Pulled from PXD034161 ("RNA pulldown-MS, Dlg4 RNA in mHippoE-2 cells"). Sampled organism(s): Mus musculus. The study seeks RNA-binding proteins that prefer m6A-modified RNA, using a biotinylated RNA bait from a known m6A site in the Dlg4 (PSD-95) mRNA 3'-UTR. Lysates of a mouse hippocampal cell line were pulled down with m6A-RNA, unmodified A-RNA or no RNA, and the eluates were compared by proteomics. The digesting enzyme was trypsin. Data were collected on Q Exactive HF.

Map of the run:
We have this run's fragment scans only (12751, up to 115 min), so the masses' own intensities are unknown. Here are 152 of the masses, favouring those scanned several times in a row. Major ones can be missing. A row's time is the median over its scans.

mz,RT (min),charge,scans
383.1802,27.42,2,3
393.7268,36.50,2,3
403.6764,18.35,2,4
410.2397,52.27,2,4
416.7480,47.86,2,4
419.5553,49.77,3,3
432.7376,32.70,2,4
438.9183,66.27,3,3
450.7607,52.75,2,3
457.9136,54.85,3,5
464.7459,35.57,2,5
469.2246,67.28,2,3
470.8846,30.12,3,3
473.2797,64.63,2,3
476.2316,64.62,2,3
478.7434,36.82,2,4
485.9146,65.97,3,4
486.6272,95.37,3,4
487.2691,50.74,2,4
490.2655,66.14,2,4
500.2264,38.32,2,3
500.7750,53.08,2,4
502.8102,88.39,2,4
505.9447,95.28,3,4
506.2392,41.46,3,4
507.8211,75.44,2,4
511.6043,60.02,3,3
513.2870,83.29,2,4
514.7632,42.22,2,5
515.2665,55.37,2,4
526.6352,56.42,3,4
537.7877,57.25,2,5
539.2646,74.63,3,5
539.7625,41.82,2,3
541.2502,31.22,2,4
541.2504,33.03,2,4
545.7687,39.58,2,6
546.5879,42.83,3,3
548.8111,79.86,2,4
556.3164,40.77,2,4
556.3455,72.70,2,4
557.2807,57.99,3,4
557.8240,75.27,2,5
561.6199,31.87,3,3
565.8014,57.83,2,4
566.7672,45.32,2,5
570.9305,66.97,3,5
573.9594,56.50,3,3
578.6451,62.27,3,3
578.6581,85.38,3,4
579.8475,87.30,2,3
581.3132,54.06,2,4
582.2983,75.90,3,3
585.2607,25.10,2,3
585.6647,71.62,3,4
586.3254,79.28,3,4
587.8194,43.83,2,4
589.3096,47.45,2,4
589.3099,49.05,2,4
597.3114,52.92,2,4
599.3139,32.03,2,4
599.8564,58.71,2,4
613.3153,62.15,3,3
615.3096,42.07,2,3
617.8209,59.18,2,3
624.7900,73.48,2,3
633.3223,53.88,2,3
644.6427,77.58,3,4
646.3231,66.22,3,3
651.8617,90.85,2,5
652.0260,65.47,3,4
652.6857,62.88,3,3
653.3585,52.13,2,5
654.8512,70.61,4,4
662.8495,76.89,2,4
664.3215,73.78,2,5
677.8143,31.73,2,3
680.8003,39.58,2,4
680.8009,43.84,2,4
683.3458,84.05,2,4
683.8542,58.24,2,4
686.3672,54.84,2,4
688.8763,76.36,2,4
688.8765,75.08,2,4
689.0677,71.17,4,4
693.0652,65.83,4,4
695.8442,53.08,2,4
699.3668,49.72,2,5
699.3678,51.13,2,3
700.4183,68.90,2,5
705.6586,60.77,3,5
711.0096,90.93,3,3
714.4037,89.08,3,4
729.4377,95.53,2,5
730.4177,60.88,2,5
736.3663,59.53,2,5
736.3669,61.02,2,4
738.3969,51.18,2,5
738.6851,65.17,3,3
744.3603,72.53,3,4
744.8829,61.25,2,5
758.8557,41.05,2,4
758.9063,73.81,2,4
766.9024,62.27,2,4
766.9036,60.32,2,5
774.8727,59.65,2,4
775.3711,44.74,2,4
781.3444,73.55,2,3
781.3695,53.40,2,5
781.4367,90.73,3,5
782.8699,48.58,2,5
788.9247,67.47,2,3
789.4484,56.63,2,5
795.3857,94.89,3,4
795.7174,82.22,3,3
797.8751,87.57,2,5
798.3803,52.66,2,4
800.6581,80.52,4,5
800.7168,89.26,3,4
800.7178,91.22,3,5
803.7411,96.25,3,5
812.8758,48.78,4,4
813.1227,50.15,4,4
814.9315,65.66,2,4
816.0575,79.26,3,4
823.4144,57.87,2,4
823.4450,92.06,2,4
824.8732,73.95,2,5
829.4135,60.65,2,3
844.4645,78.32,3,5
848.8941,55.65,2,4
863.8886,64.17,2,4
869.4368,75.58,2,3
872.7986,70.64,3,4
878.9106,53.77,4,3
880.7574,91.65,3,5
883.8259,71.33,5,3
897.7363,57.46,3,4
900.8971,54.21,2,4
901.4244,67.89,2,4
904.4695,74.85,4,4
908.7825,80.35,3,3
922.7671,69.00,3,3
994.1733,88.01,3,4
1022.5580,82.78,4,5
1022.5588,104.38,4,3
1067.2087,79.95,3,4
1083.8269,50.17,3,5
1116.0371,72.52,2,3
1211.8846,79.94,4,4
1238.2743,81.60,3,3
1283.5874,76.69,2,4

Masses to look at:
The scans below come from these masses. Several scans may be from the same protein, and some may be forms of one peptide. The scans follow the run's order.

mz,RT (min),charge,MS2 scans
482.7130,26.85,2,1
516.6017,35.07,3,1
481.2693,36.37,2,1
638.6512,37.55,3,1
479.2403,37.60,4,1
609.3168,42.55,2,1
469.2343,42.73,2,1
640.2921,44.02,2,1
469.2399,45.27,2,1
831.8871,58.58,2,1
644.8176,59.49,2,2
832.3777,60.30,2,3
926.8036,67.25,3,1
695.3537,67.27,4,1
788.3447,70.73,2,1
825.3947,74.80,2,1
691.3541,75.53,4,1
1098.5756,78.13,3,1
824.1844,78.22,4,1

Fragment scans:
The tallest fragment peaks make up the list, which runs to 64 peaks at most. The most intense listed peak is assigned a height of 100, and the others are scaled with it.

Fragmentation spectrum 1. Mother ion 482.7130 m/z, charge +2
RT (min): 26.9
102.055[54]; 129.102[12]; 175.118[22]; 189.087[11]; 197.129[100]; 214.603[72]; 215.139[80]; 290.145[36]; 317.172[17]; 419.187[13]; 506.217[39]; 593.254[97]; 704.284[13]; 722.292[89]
Top candidate: ELESSEDR (near certain, 99%)
Source protein: Leucine zipper protein 1 (Luzp1, Q8R4U7)
Assigned peaks: 102.06: a1+; 175.12: y1+; 215.14: a2+; 290.15: y2+; 419.19: y3+; 506.22: y4+; 593.25: y5+; 704.28: y6-H2O+; 722.29: y6+

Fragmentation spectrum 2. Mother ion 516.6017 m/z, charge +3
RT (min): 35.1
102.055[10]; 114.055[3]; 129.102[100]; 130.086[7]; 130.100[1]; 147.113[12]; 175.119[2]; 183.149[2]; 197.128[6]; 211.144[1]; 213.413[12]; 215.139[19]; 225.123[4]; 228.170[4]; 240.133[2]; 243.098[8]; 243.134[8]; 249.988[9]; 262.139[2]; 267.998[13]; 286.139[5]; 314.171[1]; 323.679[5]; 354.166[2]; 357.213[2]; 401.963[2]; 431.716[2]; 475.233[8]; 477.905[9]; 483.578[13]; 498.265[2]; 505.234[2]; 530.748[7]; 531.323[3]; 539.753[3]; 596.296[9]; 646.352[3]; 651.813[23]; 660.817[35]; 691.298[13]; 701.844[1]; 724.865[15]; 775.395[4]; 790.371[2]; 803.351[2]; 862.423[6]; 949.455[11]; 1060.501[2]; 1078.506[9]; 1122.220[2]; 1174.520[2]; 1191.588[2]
Top candidate: VKELESSEDRLDK (near certain, 99%)
Source protein: Leucine zipper protein 1 (Luzp1, Q8R4U7)
Assigned peaks: 102.06: imm E; 129.10: y1-H2O+; 130.09: y1-NH3+; 147.11: y1+; 211.14: b2-NH3+; 215.14: int(EL-CO); 225.12: int(EL-H2O); 228.17: b2+; 243.13: int(EL); 262.14: y2+; 323.68: y5++; 357.21: b3+; 431.72: y7++; 475.23: y8++; 483.58: y12+++; 530.75: y9-H2O++; 531.32: y4+; 539.75: y9++; 596.30: y10++; 646.35: y5+; 651.81: y11-H2O++; 660.82: y11++; 724.87: y12++; 775.40: y6+; 862.42: y7+; 949.46: y8+; 1078.51: y9+; 1191.59: y10+

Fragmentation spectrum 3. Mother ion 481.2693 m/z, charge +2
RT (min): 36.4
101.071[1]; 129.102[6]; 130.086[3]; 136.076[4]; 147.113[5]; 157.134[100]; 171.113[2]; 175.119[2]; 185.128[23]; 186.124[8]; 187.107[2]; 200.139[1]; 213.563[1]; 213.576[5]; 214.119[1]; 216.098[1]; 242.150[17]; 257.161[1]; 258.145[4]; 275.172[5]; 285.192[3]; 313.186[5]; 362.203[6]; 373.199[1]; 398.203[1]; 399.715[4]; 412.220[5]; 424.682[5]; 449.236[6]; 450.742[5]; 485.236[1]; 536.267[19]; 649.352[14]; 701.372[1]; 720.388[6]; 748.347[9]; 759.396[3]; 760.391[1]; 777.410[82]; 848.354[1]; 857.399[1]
Top candidate: AIGALSSSQK (near certain, 99%)
Source protein: Leucine zipper protein 1 (Luzp1, Q8R4U7)
Assigned peaks: 101.07: imm Q; 129.10: y1-H2O+; 130.09: y1-NH3+; 147.11: y1+; 157.13: a2+; 171.11: int(IG); 185.13: b2+; 216.10: int(SQ); 242.15: b3+; 257.16: y2-H2O+; 258.15: y2-NH3+; 275.17: y2+; 285.19: a4+; 313.19: b4+; 362.20: y3+; 449.24: y4+; 536.27: y5+; 649.35: y6+; 720.39: y7+; 759.40: y8-H2O+; 760.39: y8-NH3+; 777.41: y8+

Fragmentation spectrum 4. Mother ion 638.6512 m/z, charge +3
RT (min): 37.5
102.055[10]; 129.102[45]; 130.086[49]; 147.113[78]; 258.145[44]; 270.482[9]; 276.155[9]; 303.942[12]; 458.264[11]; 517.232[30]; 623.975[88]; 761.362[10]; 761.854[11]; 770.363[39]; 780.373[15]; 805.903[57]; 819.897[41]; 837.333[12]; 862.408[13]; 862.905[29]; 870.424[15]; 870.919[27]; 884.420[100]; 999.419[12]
Top candidate: TPRPEC[Carbamidomethyl]EESRPLSVEK (very likely, 90%)
Source protein: 3'-5' exoribonuclease 1 (Eri1, Q7TMF2)
Assigned peaks: 102.06: imm E; 129.10: y1-H2O+; 130.09: y1-NH3+; 147.11: y1+; 258.15: y2-H2O+; 276.16: y2+; 458.26: y8++; 761.36: b13-H2O++; 761.85: b13-NH3++; 770.36: b13++; 780.37: y13++; 819.90: b14++; 884.42: b15++; 999.42: b8+

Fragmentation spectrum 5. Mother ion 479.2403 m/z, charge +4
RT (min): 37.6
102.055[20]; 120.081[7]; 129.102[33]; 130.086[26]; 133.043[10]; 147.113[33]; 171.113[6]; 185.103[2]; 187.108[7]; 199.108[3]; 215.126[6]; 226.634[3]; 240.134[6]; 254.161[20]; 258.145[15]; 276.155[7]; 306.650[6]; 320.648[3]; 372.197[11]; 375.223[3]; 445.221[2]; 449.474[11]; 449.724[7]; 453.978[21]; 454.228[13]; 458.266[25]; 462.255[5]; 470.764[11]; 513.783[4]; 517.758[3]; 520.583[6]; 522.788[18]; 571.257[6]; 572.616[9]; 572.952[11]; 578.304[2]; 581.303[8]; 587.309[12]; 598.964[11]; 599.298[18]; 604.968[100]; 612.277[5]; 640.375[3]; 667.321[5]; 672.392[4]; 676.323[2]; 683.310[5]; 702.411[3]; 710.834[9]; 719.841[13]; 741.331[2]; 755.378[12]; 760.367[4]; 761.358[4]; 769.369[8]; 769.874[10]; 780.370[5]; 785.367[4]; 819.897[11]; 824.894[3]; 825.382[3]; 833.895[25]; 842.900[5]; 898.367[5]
The same neutral mass as scan 4, in a different charge state and at about the same time. Recurring here: scan 4's b14++, y1+, y2+, y8++ and y13++.
Top candidate: TPRPEC[Carbamidomethyl]EESRPLSVEK (near certain, 99%)
Source protein: 3'-5' exoribonuclease 1 (Eri1, Q7TMF2)
Assigned peaks: 102.06: imm E; 129.10: y1-H2O+; 130.09: y1-NH3+; 133.04: imm C(cam); 147.11: y1+; 171.11: a2+; 187.11: int(SV); 199.11: b2+; 226.63: b4++; 254.16: int(PR); 258.15: y2-H2O+; 276.16: y2+; 375.22: y3+; 445.22: y11+++; 453.98: y15++++; 454.23: y15++++ isotope; 458.27: y8++; 462.26: y4+; 513.78: y9-H2O++; 520.58: y13+++; 522.79: y9++; 572.62: y14+++; 572.95: y14+++ isotope; 578.30: y10-H2O++; 581.30: b5+; 587.31: y10++; 604.97: y15+++; 667.32: y11++; 672.39: y6+; 741.33: b6+; 761.36: b13-H2O++; 780.37: y13++; 819.90: b14++

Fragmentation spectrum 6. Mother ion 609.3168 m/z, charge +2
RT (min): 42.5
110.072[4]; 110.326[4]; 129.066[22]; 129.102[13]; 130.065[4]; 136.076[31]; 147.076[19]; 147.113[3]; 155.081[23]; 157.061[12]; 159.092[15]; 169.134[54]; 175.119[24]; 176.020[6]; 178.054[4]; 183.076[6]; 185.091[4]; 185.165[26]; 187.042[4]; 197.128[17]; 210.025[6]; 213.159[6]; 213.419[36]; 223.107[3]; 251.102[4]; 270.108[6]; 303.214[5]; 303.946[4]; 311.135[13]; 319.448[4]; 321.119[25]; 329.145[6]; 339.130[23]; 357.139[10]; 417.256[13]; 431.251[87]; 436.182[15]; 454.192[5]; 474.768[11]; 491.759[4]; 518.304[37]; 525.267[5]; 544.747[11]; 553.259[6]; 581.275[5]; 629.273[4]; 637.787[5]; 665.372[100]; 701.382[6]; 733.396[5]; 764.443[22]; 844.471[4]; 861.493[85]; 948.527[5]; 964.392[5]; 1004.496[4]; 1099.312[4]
Top candidate: [Gln->pyro-Glu]-QASSPVFTNKR (near certain, 99%)
Source protein: Leucine zipper protein 1 (Luzp1, Q8R4U7)
Assigned peaks: 155.08: a2+; 169.13: int(PV-CO); 175.12: y1+; 183.08: b2+; 185.09: int(SP); 197.13: int(PV); 270.11: b3+; 303.21: y2+; 329.15: a4+; 339.13: b4-H2O+; 357.14: b4+; 417.26: y3+; 431.25: y7++; 436.18: b5-H2O+; 454.19: b5+; 474.77: y8++; 518.30: y4+; 525.27: a6+; 553.26: b6+; 665.37: y5+; 764.44: y6+; 844.47: y7-NH3+; 861.49: y7+; 948.53: y8+

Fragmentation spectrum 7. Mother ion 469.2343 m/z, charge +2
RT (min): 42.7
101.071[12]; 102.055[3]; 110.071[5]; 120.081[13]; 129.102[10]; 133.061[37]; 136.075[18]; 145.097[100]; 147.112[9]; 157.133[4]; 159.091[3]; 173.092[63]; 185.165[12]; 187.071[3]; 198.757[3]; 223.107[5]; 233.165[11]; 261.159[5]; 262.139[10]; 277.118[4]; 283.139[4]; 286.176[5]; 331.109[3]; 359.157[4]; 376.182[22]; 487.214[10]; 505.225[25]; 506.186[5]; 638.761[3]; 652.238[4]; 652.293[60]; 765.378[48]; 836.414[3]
Top candidate: TALFENDK (near certain, 99%)
Source protein: Leucine zipper protein 1 (Luzp1, Q8R4U7)
Assigned peaks: 102.06: imm E; 120.08: imm F; 129.10: y1-H2O+; 145.10: a2+; 147.11: y1+; 173.09: b2+; 233.17: int(LF-CO); 261.16: int(LF); 262.14: y2+; 277.12: int(FE); 286.18: b3+; 359.16: y3-NH3+; 376.18: y3+; 487.21: y4-H2O+; 505.23: y4+; 506.19: int(FEND); 652.29: y5+; 765.38: y6+; 836.41: y7+

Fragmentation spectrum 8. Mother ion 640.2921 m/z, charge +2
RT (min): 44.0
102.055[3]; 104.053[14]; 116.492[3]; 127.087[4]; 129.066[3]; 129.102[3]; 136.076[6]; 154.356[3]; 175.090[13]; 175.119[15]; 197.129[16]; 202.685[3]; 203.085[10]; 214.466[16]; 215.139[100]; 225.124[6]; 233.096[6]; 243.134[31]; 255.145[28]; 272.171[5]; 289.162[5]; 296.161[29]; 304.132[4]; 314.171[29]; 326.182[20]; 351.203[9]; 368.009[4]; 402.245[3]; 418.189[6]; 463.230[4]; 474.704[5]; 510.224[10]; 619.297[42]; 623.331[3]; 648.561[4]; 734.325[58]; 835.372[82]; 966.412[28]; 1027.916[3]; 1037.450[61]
Top candidate: EIAMTN[Deamidated]GC[Carbamidomethyl]INR (near certain, 99%)
Source protein: 3'-5' exoribonuclease 1 (Eri1, Q7TMF2)
Assigned peaks: 102.06: a1+; 104.05: imm M; 175.09: int(AM-CO); 175.12: y1+; 203.09: int(AM); 215.14: a2+; 225.12: b2-H2O+; 233.10: int(MT); 243.13: b2+; 289.16: y2+; 296.16: b3-H2O+; 304.13: int(AMT); 314.17: b3+; 402.25: y3+; 418.19: y7++; 474.70: y8-H2O++; 510.22: y9-H2O++; 619.30: y5+; 734.33: y6+; 835.37: y7+; 966.41: y8+; 1037.45: y9+

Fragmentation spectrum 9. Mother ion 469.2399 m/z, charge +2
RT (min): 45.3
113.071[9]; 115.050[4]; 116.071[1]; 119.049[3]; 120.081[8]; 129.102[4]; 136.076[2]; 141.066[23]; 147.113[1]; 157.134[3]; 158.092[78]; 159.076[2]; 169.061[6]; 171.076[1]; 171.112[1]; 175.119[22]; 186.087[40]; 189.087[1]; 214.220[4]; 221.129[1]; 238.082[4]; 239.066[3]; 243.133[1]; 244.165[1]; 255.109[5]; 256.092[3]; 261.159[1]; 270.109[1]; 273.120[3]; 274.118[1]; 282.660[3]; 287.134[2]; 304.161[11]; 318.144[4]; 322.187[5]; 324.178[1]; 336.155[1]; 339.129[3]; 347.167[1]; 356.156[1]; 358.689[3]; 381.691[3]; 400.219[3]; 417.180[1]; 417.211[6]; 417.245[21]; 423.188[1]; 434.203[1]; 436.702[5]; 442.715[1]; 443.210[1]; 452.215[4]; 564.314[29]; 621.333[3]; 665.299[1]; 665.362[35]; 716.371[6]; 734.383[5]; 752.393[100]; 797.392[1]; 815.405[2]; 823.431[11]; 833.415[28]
Top candidate: NASTFLER (near certain, 99%)
Source protein: Leucine zipper protein 1 (Luzp1, Q8R4U7)
Assigned peaks: 120.08: imm F; 141.07: int(AS-H2O); 158.09: a2+; 159.08: int(AS); 169.06: b2-NH3+; 171.08: int(ST-H2O); 175.12: y1+; 186.09: b2+; 189.09: int(ST); 243.13: int(LE); 255.11: b3-H2O+; 256.09: b3-NH3+; 261.16: int(FL); 273.12: b3+; 282.66: y4++; 287.13: y2-NH3+; 304.16: y2+; 318.14: int(STF-H2O); 324.18: y5-H2O++; 336.16: int(STF); 356.16: b4-H2O+; 400.22: y3-NH3+; 417.25: y3+; 564.31: y4+; 665.36: y5+; 734.38: y6-H2O+; 752.39: y6+; 823.43: y7+

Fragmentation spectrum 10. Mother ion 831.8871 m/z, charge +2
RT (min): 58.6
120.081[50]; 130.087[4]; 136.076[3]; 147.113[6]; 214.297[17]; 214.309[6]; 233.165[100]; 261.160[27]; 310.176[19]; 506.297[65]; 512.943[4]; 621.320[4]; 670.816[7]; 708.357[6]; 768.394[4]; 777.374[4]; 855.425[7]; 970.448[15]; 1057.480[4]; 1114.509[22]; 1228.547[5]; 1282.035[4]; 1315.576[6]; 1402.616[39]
Top candidate: FISSNGSDFSDPVYK (near certain, 99%)
Source protein: 3'-5' exoribonuclease 1 (Eri1, Q7TMF2)
Assigned peaks: 120.08: imm F; 130.09: y1-NH3+; 136.08: imm Y; 147.11: y1+; 233.17: a2+; 261.16: b2+; 310.18: y2+; 506.30: y4+; 621.32: y5+; 708.36: y6+; 855.43: y7+; 970.45: y8+; 1057.48: y9+; 1114.51: y10+; 1228.55: y11+; 1315.58: y12+; 1402.62: y13+

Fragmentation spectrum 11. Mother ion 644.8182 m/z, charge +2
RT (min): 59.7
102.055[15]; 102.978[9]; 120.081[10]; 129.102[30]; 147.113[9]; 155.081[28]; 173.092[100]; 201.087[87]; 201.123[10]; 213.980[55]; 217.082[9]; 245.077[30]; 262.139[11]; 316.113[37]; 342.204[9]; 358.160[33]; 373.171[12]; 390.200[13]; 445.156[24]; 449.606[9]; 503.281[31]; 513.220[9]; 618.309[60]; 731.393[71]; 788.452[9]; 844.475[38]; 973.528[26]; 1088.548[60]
Top candidate: AEDELLDLQDK (near certain, 99%)
Source protein: Leucine zipper protein 1 (Luzp1, Q8R4U7)
Assigned peaks: 102.06: imm E; 129.10: y1-H2O+; 147.11: y1+; 173.09: a2+; 201.09: b2+; 217.08: int(ED-CO); 245.08: int(ED); 262.14: y2+; 316.11: b3+; 342.20: int(LLD); 358.16: int(DEL); 373.17: y3-NH3+; 390.20: y3+; 445.16: b4+; 503.28: y4+; 618.31: y5+; 731.39: y6+; 844.48: y7+; 973.53: y8+; 1088.55: y9+

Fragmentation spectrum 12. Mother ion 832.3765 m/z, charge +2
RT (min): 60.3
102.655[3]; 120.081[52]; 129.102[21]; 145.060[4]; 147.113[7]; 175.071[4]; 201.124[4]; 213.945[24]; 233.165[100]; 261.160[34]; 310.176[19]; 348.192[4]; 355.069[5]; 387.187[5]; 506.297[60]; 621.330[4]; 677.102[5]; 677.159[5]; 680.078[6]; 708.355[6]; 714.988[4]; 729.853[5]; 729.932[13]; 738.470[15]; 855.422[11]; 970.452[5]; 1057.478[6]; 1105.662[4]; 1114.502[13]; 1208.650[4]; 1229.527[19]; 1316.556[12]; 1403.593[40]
Against scan 10, the neutral mass is about 0.98 Da heavier. The peaks in common include scan 10's y2+, y4+, y5+, y6+, y7+, y8+, y9+ and y10+. Moved by the same mass: scan 10's y11+ to 1229.53, y12+ to 1316.56, y13+ to 1403.59.
Top candidate: FISSN[Deamidated]GSDFSDPVYK (near certain, 99%)
Source protein: 3'-5' exoribonuclease 1 (Eri1, Q7TMF2)
Assigned peaks: 120.08: imm F; 129.10: y1-H2O+; 145.06: int(GS); 147.11: y1+; 175.07: int(SS); 201.12: int(IS); 233.17: a2+; 261.16: b2+; 310.18: y2+; 348.19: b3+; 506.30: y4+; 621.33: y5+; 708.36: y6+; 855.42: y7+; 970.45: y8+; 1057.48: y9+; 1114.50: y10+; 1229.53: y11+; 1316.56: y12+; 1403.59: y13+

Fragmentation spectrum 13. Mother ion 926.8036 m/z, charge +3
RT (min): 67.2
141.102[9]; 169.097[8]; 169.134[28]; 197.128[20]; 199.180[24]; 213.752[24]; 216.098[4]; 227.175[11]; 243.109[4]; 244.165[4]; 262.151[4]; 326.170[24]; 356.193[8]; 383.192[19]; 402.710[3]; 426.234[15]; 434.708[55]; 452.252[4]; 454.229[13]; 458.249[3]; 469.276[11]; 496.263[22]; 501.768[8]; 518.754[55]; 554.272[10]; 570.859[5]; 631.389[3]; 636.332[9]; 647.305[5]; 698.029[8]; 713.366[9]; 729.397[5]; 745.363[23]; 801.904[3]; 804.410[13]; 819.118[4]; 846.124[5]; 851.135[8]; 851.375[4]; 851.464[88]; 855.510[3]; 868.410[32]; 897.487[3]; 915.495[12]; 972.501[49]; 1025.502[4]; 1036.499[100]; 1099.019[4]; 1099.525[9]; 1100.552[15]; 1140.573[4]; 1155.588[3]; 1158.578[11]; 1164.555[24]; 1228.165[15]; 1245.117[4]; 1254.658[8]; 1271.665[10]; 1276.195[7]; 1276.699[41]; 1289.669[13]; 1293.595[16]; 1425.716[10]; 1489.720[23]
Top candidate: ILGGQLM[Oxidation]SVSSSLPVEGAPAPQM[Oxidation]PHSR (near certain, 99%)
Source protein: 3'-5' exoribonuclease 1 (Eri1, Q7TMF2)
Assigned peaks: 141.10: int(AP-CO); 169.10: int(AP); 169.13: int(PV-CO); 197.13: int(PV); 199.18: a2+; 227.18: b2+; 243.11: int(GGQ); 262.15: y2+; 326.17: int(PVE); 356.19: int(LGGQ); 383.19: int(PVEG); 402.71: y7-CH4SO++; 434.71: y7++; 452.25: b5-NH3+; 454.23: int(PVEGA); 469.28: b5+; 496.26: y4+; 518.75: y9++; 554.27: y10++; 647.31: y12++; 713.37: y14-CH4SO++; 729.40: b7+; 745.36: y14++; 801.90: y15++; 804.41: y7-CH4SO+; 851.38: y7-NH3+; 868.41: y7+; 897.49: b9-H2O+; 915.50: b9+; 972.50: y9-CH4SO+; 1025.50: y20++; 1036.50: y9+; 1099.02: y21++; 1099.53: y21++ isotope; 1100.55: y11-CH4SO+; 1158.58: b12-H2O+; 1164.56: y11+; 1271.67: b13-H2O+; 1289.67: b13+; 1293.60: y12+; 1425.72: y14-CH4SO+; 1489.72: y14+

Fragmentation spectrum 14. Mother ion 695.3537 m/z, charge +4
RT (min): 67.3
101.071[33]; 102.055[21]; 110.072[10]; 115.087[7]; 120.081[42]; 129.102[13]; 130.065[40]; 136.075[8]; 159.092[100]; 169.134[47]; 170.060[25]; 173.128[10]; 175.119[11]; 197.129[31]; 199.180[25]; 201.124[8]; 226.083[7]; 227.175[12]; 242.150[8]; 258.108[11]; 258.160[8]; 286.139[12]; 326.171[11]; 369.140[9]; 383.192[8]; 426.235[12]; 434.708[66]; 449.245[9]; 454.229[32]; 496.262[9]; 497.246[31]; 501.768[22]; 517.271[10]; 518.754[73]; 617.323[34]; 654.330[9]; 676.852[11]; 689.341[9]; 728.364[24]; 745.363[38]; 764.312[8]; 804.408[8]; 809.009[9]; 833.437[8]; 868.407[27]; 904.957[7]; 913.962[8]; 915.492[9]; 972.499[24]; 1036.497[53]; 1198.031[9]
Same neutral mass as scan 13, in a different charge state and at about the same time. Recurring here: scan 13's b2+, b9+, y4+, y7+, y7++, y9+, y9++ and y14++.
Top candidate: ILGGQLM[Oxidation]SVSSSLPVEGAPAPQM[Oxidation]PHSR (very likely, 90%)
Source protein: 3'-5' exoribonuclease 1 (Eri1, Q7TMF2)
Assigned peaks: 101.07: imm Q; 102.06: imm E; 110.07: imm H; 175.12: y1+; 199.18: a2+; 227.18: b2+; 258.11: int(EGA); 286.14: int(VEG); 326.17: int(PVE); 383.19: int(PVEG); 434.71: y7++; 454.23: int(PVEGA); 496.26: y4+; 497.25: y14+++; 518.75: y9++; 745.36: y14++; 804.41: y7-CH4SO+; 868.41: y7+; 915.49: b9+; 972.50: y9-CH4SO+; 1036.50: y9+

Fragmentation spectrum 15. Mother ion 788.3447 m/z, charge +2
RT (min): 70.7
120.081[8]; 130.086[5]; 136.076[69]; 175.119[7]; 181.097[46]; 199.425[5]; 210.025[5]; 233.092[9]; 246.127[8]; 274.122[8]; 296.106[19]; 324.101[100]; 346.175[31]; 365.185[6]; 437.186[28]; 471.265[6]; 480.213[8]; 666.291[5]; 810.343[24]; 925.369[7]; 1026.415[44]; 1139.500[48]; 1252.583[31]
Top candidate: YC[Carbamidomethyl]ILTDGSWDMSK (near certain, 99%)
Source protein: 3'-5' exoribonuclease 1 (Eri1, Q7TMF2)
Assigned peaks: 130.09: y1-NH3+; 136.08: imm Y; 246.13: int(C[Carbamidomethyl]I-CO); 274.12: int(C[Carbamidomethyl]I); 296.11: a2+; 324.10: b2+; 365.19: y3+; 437.19: b3+; 480.21: y4+; 666.29: y5+; 810.34: y7+; 925.37: y8+; 1026.42: y9+; 1139.50: y10+; 1252.58: y11+

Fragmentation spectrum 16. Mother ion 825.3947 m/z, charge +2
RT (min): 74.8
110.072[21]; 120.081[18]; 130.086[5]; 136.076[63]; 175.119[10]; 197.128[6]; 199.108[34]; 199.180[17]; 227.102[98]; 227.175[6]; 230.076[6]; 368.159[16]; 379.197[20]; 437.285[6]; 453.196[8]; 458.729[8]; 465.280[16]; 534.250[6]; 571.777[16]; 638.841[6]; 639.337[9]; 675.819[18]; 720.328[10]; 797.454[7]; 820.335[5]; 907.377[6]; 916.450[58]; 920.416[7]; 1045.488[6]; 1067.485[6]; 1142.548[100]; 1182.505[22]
Top candidate: [Gln->pyro-Glu]-QGLPEPEPVWTEER (near certain, 99%)
Source protein: Leucine zipper protein 1 (Luzp1, Q8R4U7)
Assigned peaks: 175.12: y1+; 379.20: b4+; 453.20: int(PEPE); 458.73: y7++; 534.25: y4+; 571.78: y9++; 675.82: y11-H2O++; 720.33: y5+; 916.45: y7+; 1045.49: y8+; 1142.55: y9+

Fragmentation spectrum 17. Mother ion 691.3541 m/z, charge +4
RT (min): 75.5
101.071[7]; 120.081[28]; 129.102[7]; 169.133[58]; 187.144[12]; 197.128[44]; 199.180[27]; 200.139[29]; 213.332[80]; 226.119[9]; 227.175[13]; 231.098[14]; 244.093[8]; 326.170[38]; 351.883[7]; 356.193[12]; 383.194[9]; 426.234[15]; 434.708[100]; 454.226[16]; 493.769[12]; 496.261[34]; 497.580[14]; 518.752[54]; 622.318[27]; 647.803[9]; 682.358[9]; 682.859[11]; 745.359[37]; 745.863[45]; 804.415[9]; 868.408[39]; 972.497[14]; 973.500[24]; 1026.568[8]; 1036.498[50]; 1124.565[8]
Relative to scan 14, this peptide measures about 16.00 Da lighter. Shared peaks include that scan's b2+, y4+, y7+, y7++, y9+, y9++ and y14++.
Top candidate: ILGGQLMSVSSSLPVEGAPAPQM[Oxidation]PHSR (toss-up, 60%) or something unlisted (toss-up, 40%)
Source protein: 3'-5' exoribonuclease 1 (Eri1, Q7TMF2), if the peptide is right
Assigned peaks: 101.07: imm Q; 199.18: a2+; 226.12: int(GAP); 227.18: b2+; 326.17: int(PVE); 356.19: int(LGGQ); 383.19: int(PVEG); 434.71: y7++; 454.23: int(PVEGA); 496.26: y4+; 518.75: y9++; 745.36: y14++; 745.86: y14++ isotope; 804.42: y7-CH4SO+; 868.41: y7+; 972.50: y9-CH4SO+; 1036.50: y9+

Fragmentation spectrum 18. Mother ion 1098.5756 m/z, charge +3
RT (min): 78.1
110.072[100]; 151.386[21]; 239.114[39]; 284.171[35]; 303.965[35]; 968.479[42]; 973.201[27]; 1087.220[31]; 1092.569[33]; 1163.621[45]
Top candidate: HTSTSNIQVGPPELTAISNHVSSPLELSIHK (toss-up, 60%) or something unlisted (toss-up, 40%)
Source protein: Leucine zipper protein 1 (Luzp1, Q8R4U7), if the peptide is right
Assigned peaks: 110.07: imm H; 239.11: b2+; 284.17: y2+; 968.48: b9+; 1163.62: y22++

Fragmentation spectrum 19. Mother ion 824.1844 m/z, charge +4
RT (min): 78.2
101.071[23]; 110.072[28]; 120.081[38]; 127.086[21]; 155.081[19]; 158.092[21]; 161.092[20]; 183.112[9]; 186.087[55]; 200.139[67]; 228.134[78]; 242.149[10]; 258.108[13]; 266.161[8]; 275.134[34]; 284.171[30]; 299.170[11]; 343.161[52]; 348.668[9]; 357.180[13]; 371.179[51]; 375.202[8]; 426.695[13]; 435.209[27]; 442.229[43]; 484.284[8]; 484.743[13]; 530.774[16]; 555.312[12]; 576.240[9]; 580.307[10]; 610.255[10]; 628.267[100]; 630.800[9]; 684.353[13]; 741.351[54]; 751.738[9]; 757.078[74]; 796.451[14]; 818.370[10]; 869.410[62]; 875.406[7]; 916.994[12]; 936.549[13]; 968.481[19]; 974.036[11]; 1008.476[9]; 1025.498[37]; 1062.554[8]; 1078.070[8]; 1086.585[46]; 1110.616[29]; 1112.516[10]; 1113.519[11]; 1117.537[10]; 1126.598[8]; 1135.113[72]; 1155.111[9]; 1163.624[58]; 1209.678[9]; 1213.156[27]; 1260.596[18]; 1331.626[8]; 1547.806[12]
Top candidate: HTSTSNIQVGPPELTAISNHVSSPLELSIHK (very likely, 90%)
Source protein: Leucine zipper protein 1 (Luzp1, Q8R4U7)
Assigned peaks: 101.07: imm Q; 110.07: imm H; 127.09: int(GP-CO); 155.08: int(GP); 200.14: int(NI-CO); 228.13: int(NI); 242.15: int(IQ); 266.16: y2-H2O+; 284.17: y2+; 371.18: b7++; 426.70: b8-NH3++; 435.21: b8++; 484.28: y4+; 484.74: b9++; 610.26: b6-H2O+; 628.27: b6+; 741.35: b7+; 757.08: y21+++; 869.41: b8+; 916.99: y17++; 936.55: y8+; 968.48: b9+; 1008.48: b10-NH3+; 1025.50: b10+; 1078.07: y20-NH3++; 1086.59: y20++; 1110.62: y10+; 1126.60: y21-NH3++; 1135.11: y21++; 1155.11: y22-NH3++; 1163.62: y22++; 1209.68: y11+; 1213.16: y23++; 1331.63: b13-NH3+; 1547.81: y14+

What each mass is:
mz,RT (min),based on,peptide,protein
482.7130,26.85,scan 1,ELESSEDR,Luzp1
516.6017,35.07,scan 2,VKELESSEDRLDK,Luzp1
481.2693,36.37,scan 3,AIGALSSSQK,Luzp1
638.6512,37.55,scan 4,TPRPEC[Carbamidomethyl]EESRPLSVEK,Eri1
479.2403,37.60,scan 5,TPRPEC[Carbamidomethyl]EESRPLSVEK,Eri1
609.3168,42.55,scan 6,[Gln->pyro-Glu]-QASSPVFTNKR,Luzp1
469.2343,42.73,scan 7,TALFENDK,Luzp1
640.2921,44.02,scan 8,EIAMTN[Deamidated]GC[Carbamidomethyl]INR,Eri1
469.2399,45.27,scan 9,NASTFLER,Luzp1
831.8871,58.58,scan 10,FISSNGSDFSDPVYK,Eri1
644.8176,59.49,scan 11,AEDELLDLQDK,Luzp1
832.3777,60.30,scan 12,FISSN[Deamidated]GSDFSDPVYK,Eri1
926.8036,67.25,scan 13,ILGGQLM[Oxidation]SVSSSLPVEGAPAPQM[Oxidation]PHSR,Eri1
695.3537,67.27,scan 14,ILGGQLM[Oxidation]SVSSSLPVEGAPAPQM[Oxidation]PHSR,Eri1
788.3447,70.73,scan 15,YC[Carbamidomethyl]ILTDGSWDMSK,Eri1
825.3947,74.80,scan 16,[Gln->pyro-Glu]-QGLPEPEPVWTEER,Luzp1
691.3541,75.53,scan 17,ILGGQLMSVSSSLPVEGAPAPQM[Oxidation]PHSR (uncertain),"Eri1, if the peptide is right"
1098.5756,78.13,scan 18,HTSTSNIQVGPPELTAISNHVSSPLELSIHK (uncertain),"Luzp1, if the peptide is right"
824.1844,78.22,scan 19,HTSTSNIQVGPPELTAISNHVSSPLELSIHK,Luzp1

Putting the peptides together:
- Scans 1, 2, 3, 6, 7, 9, 11, 16 and 19: 9 peptides of Leucine zipper protein 1 (Luzp1, Q8R4U7). These scans cover residues 40-50, 162-174, 231-238, 421-431, 564-573, 703-710, 819-849 and 1044-1057 of its 1068 residues. Scan 18 may belong here too.
- Scans 4, 5, 8, 10, 12, 13, 14 and 15: 5 peptides of 3'-5' exoribonuclease 1 (Eri1, Q7TMF2). These scans cover residues 18-33, 49-74, 221-233 and 318-344 of its 345 residues. Scan 17 may belong here too.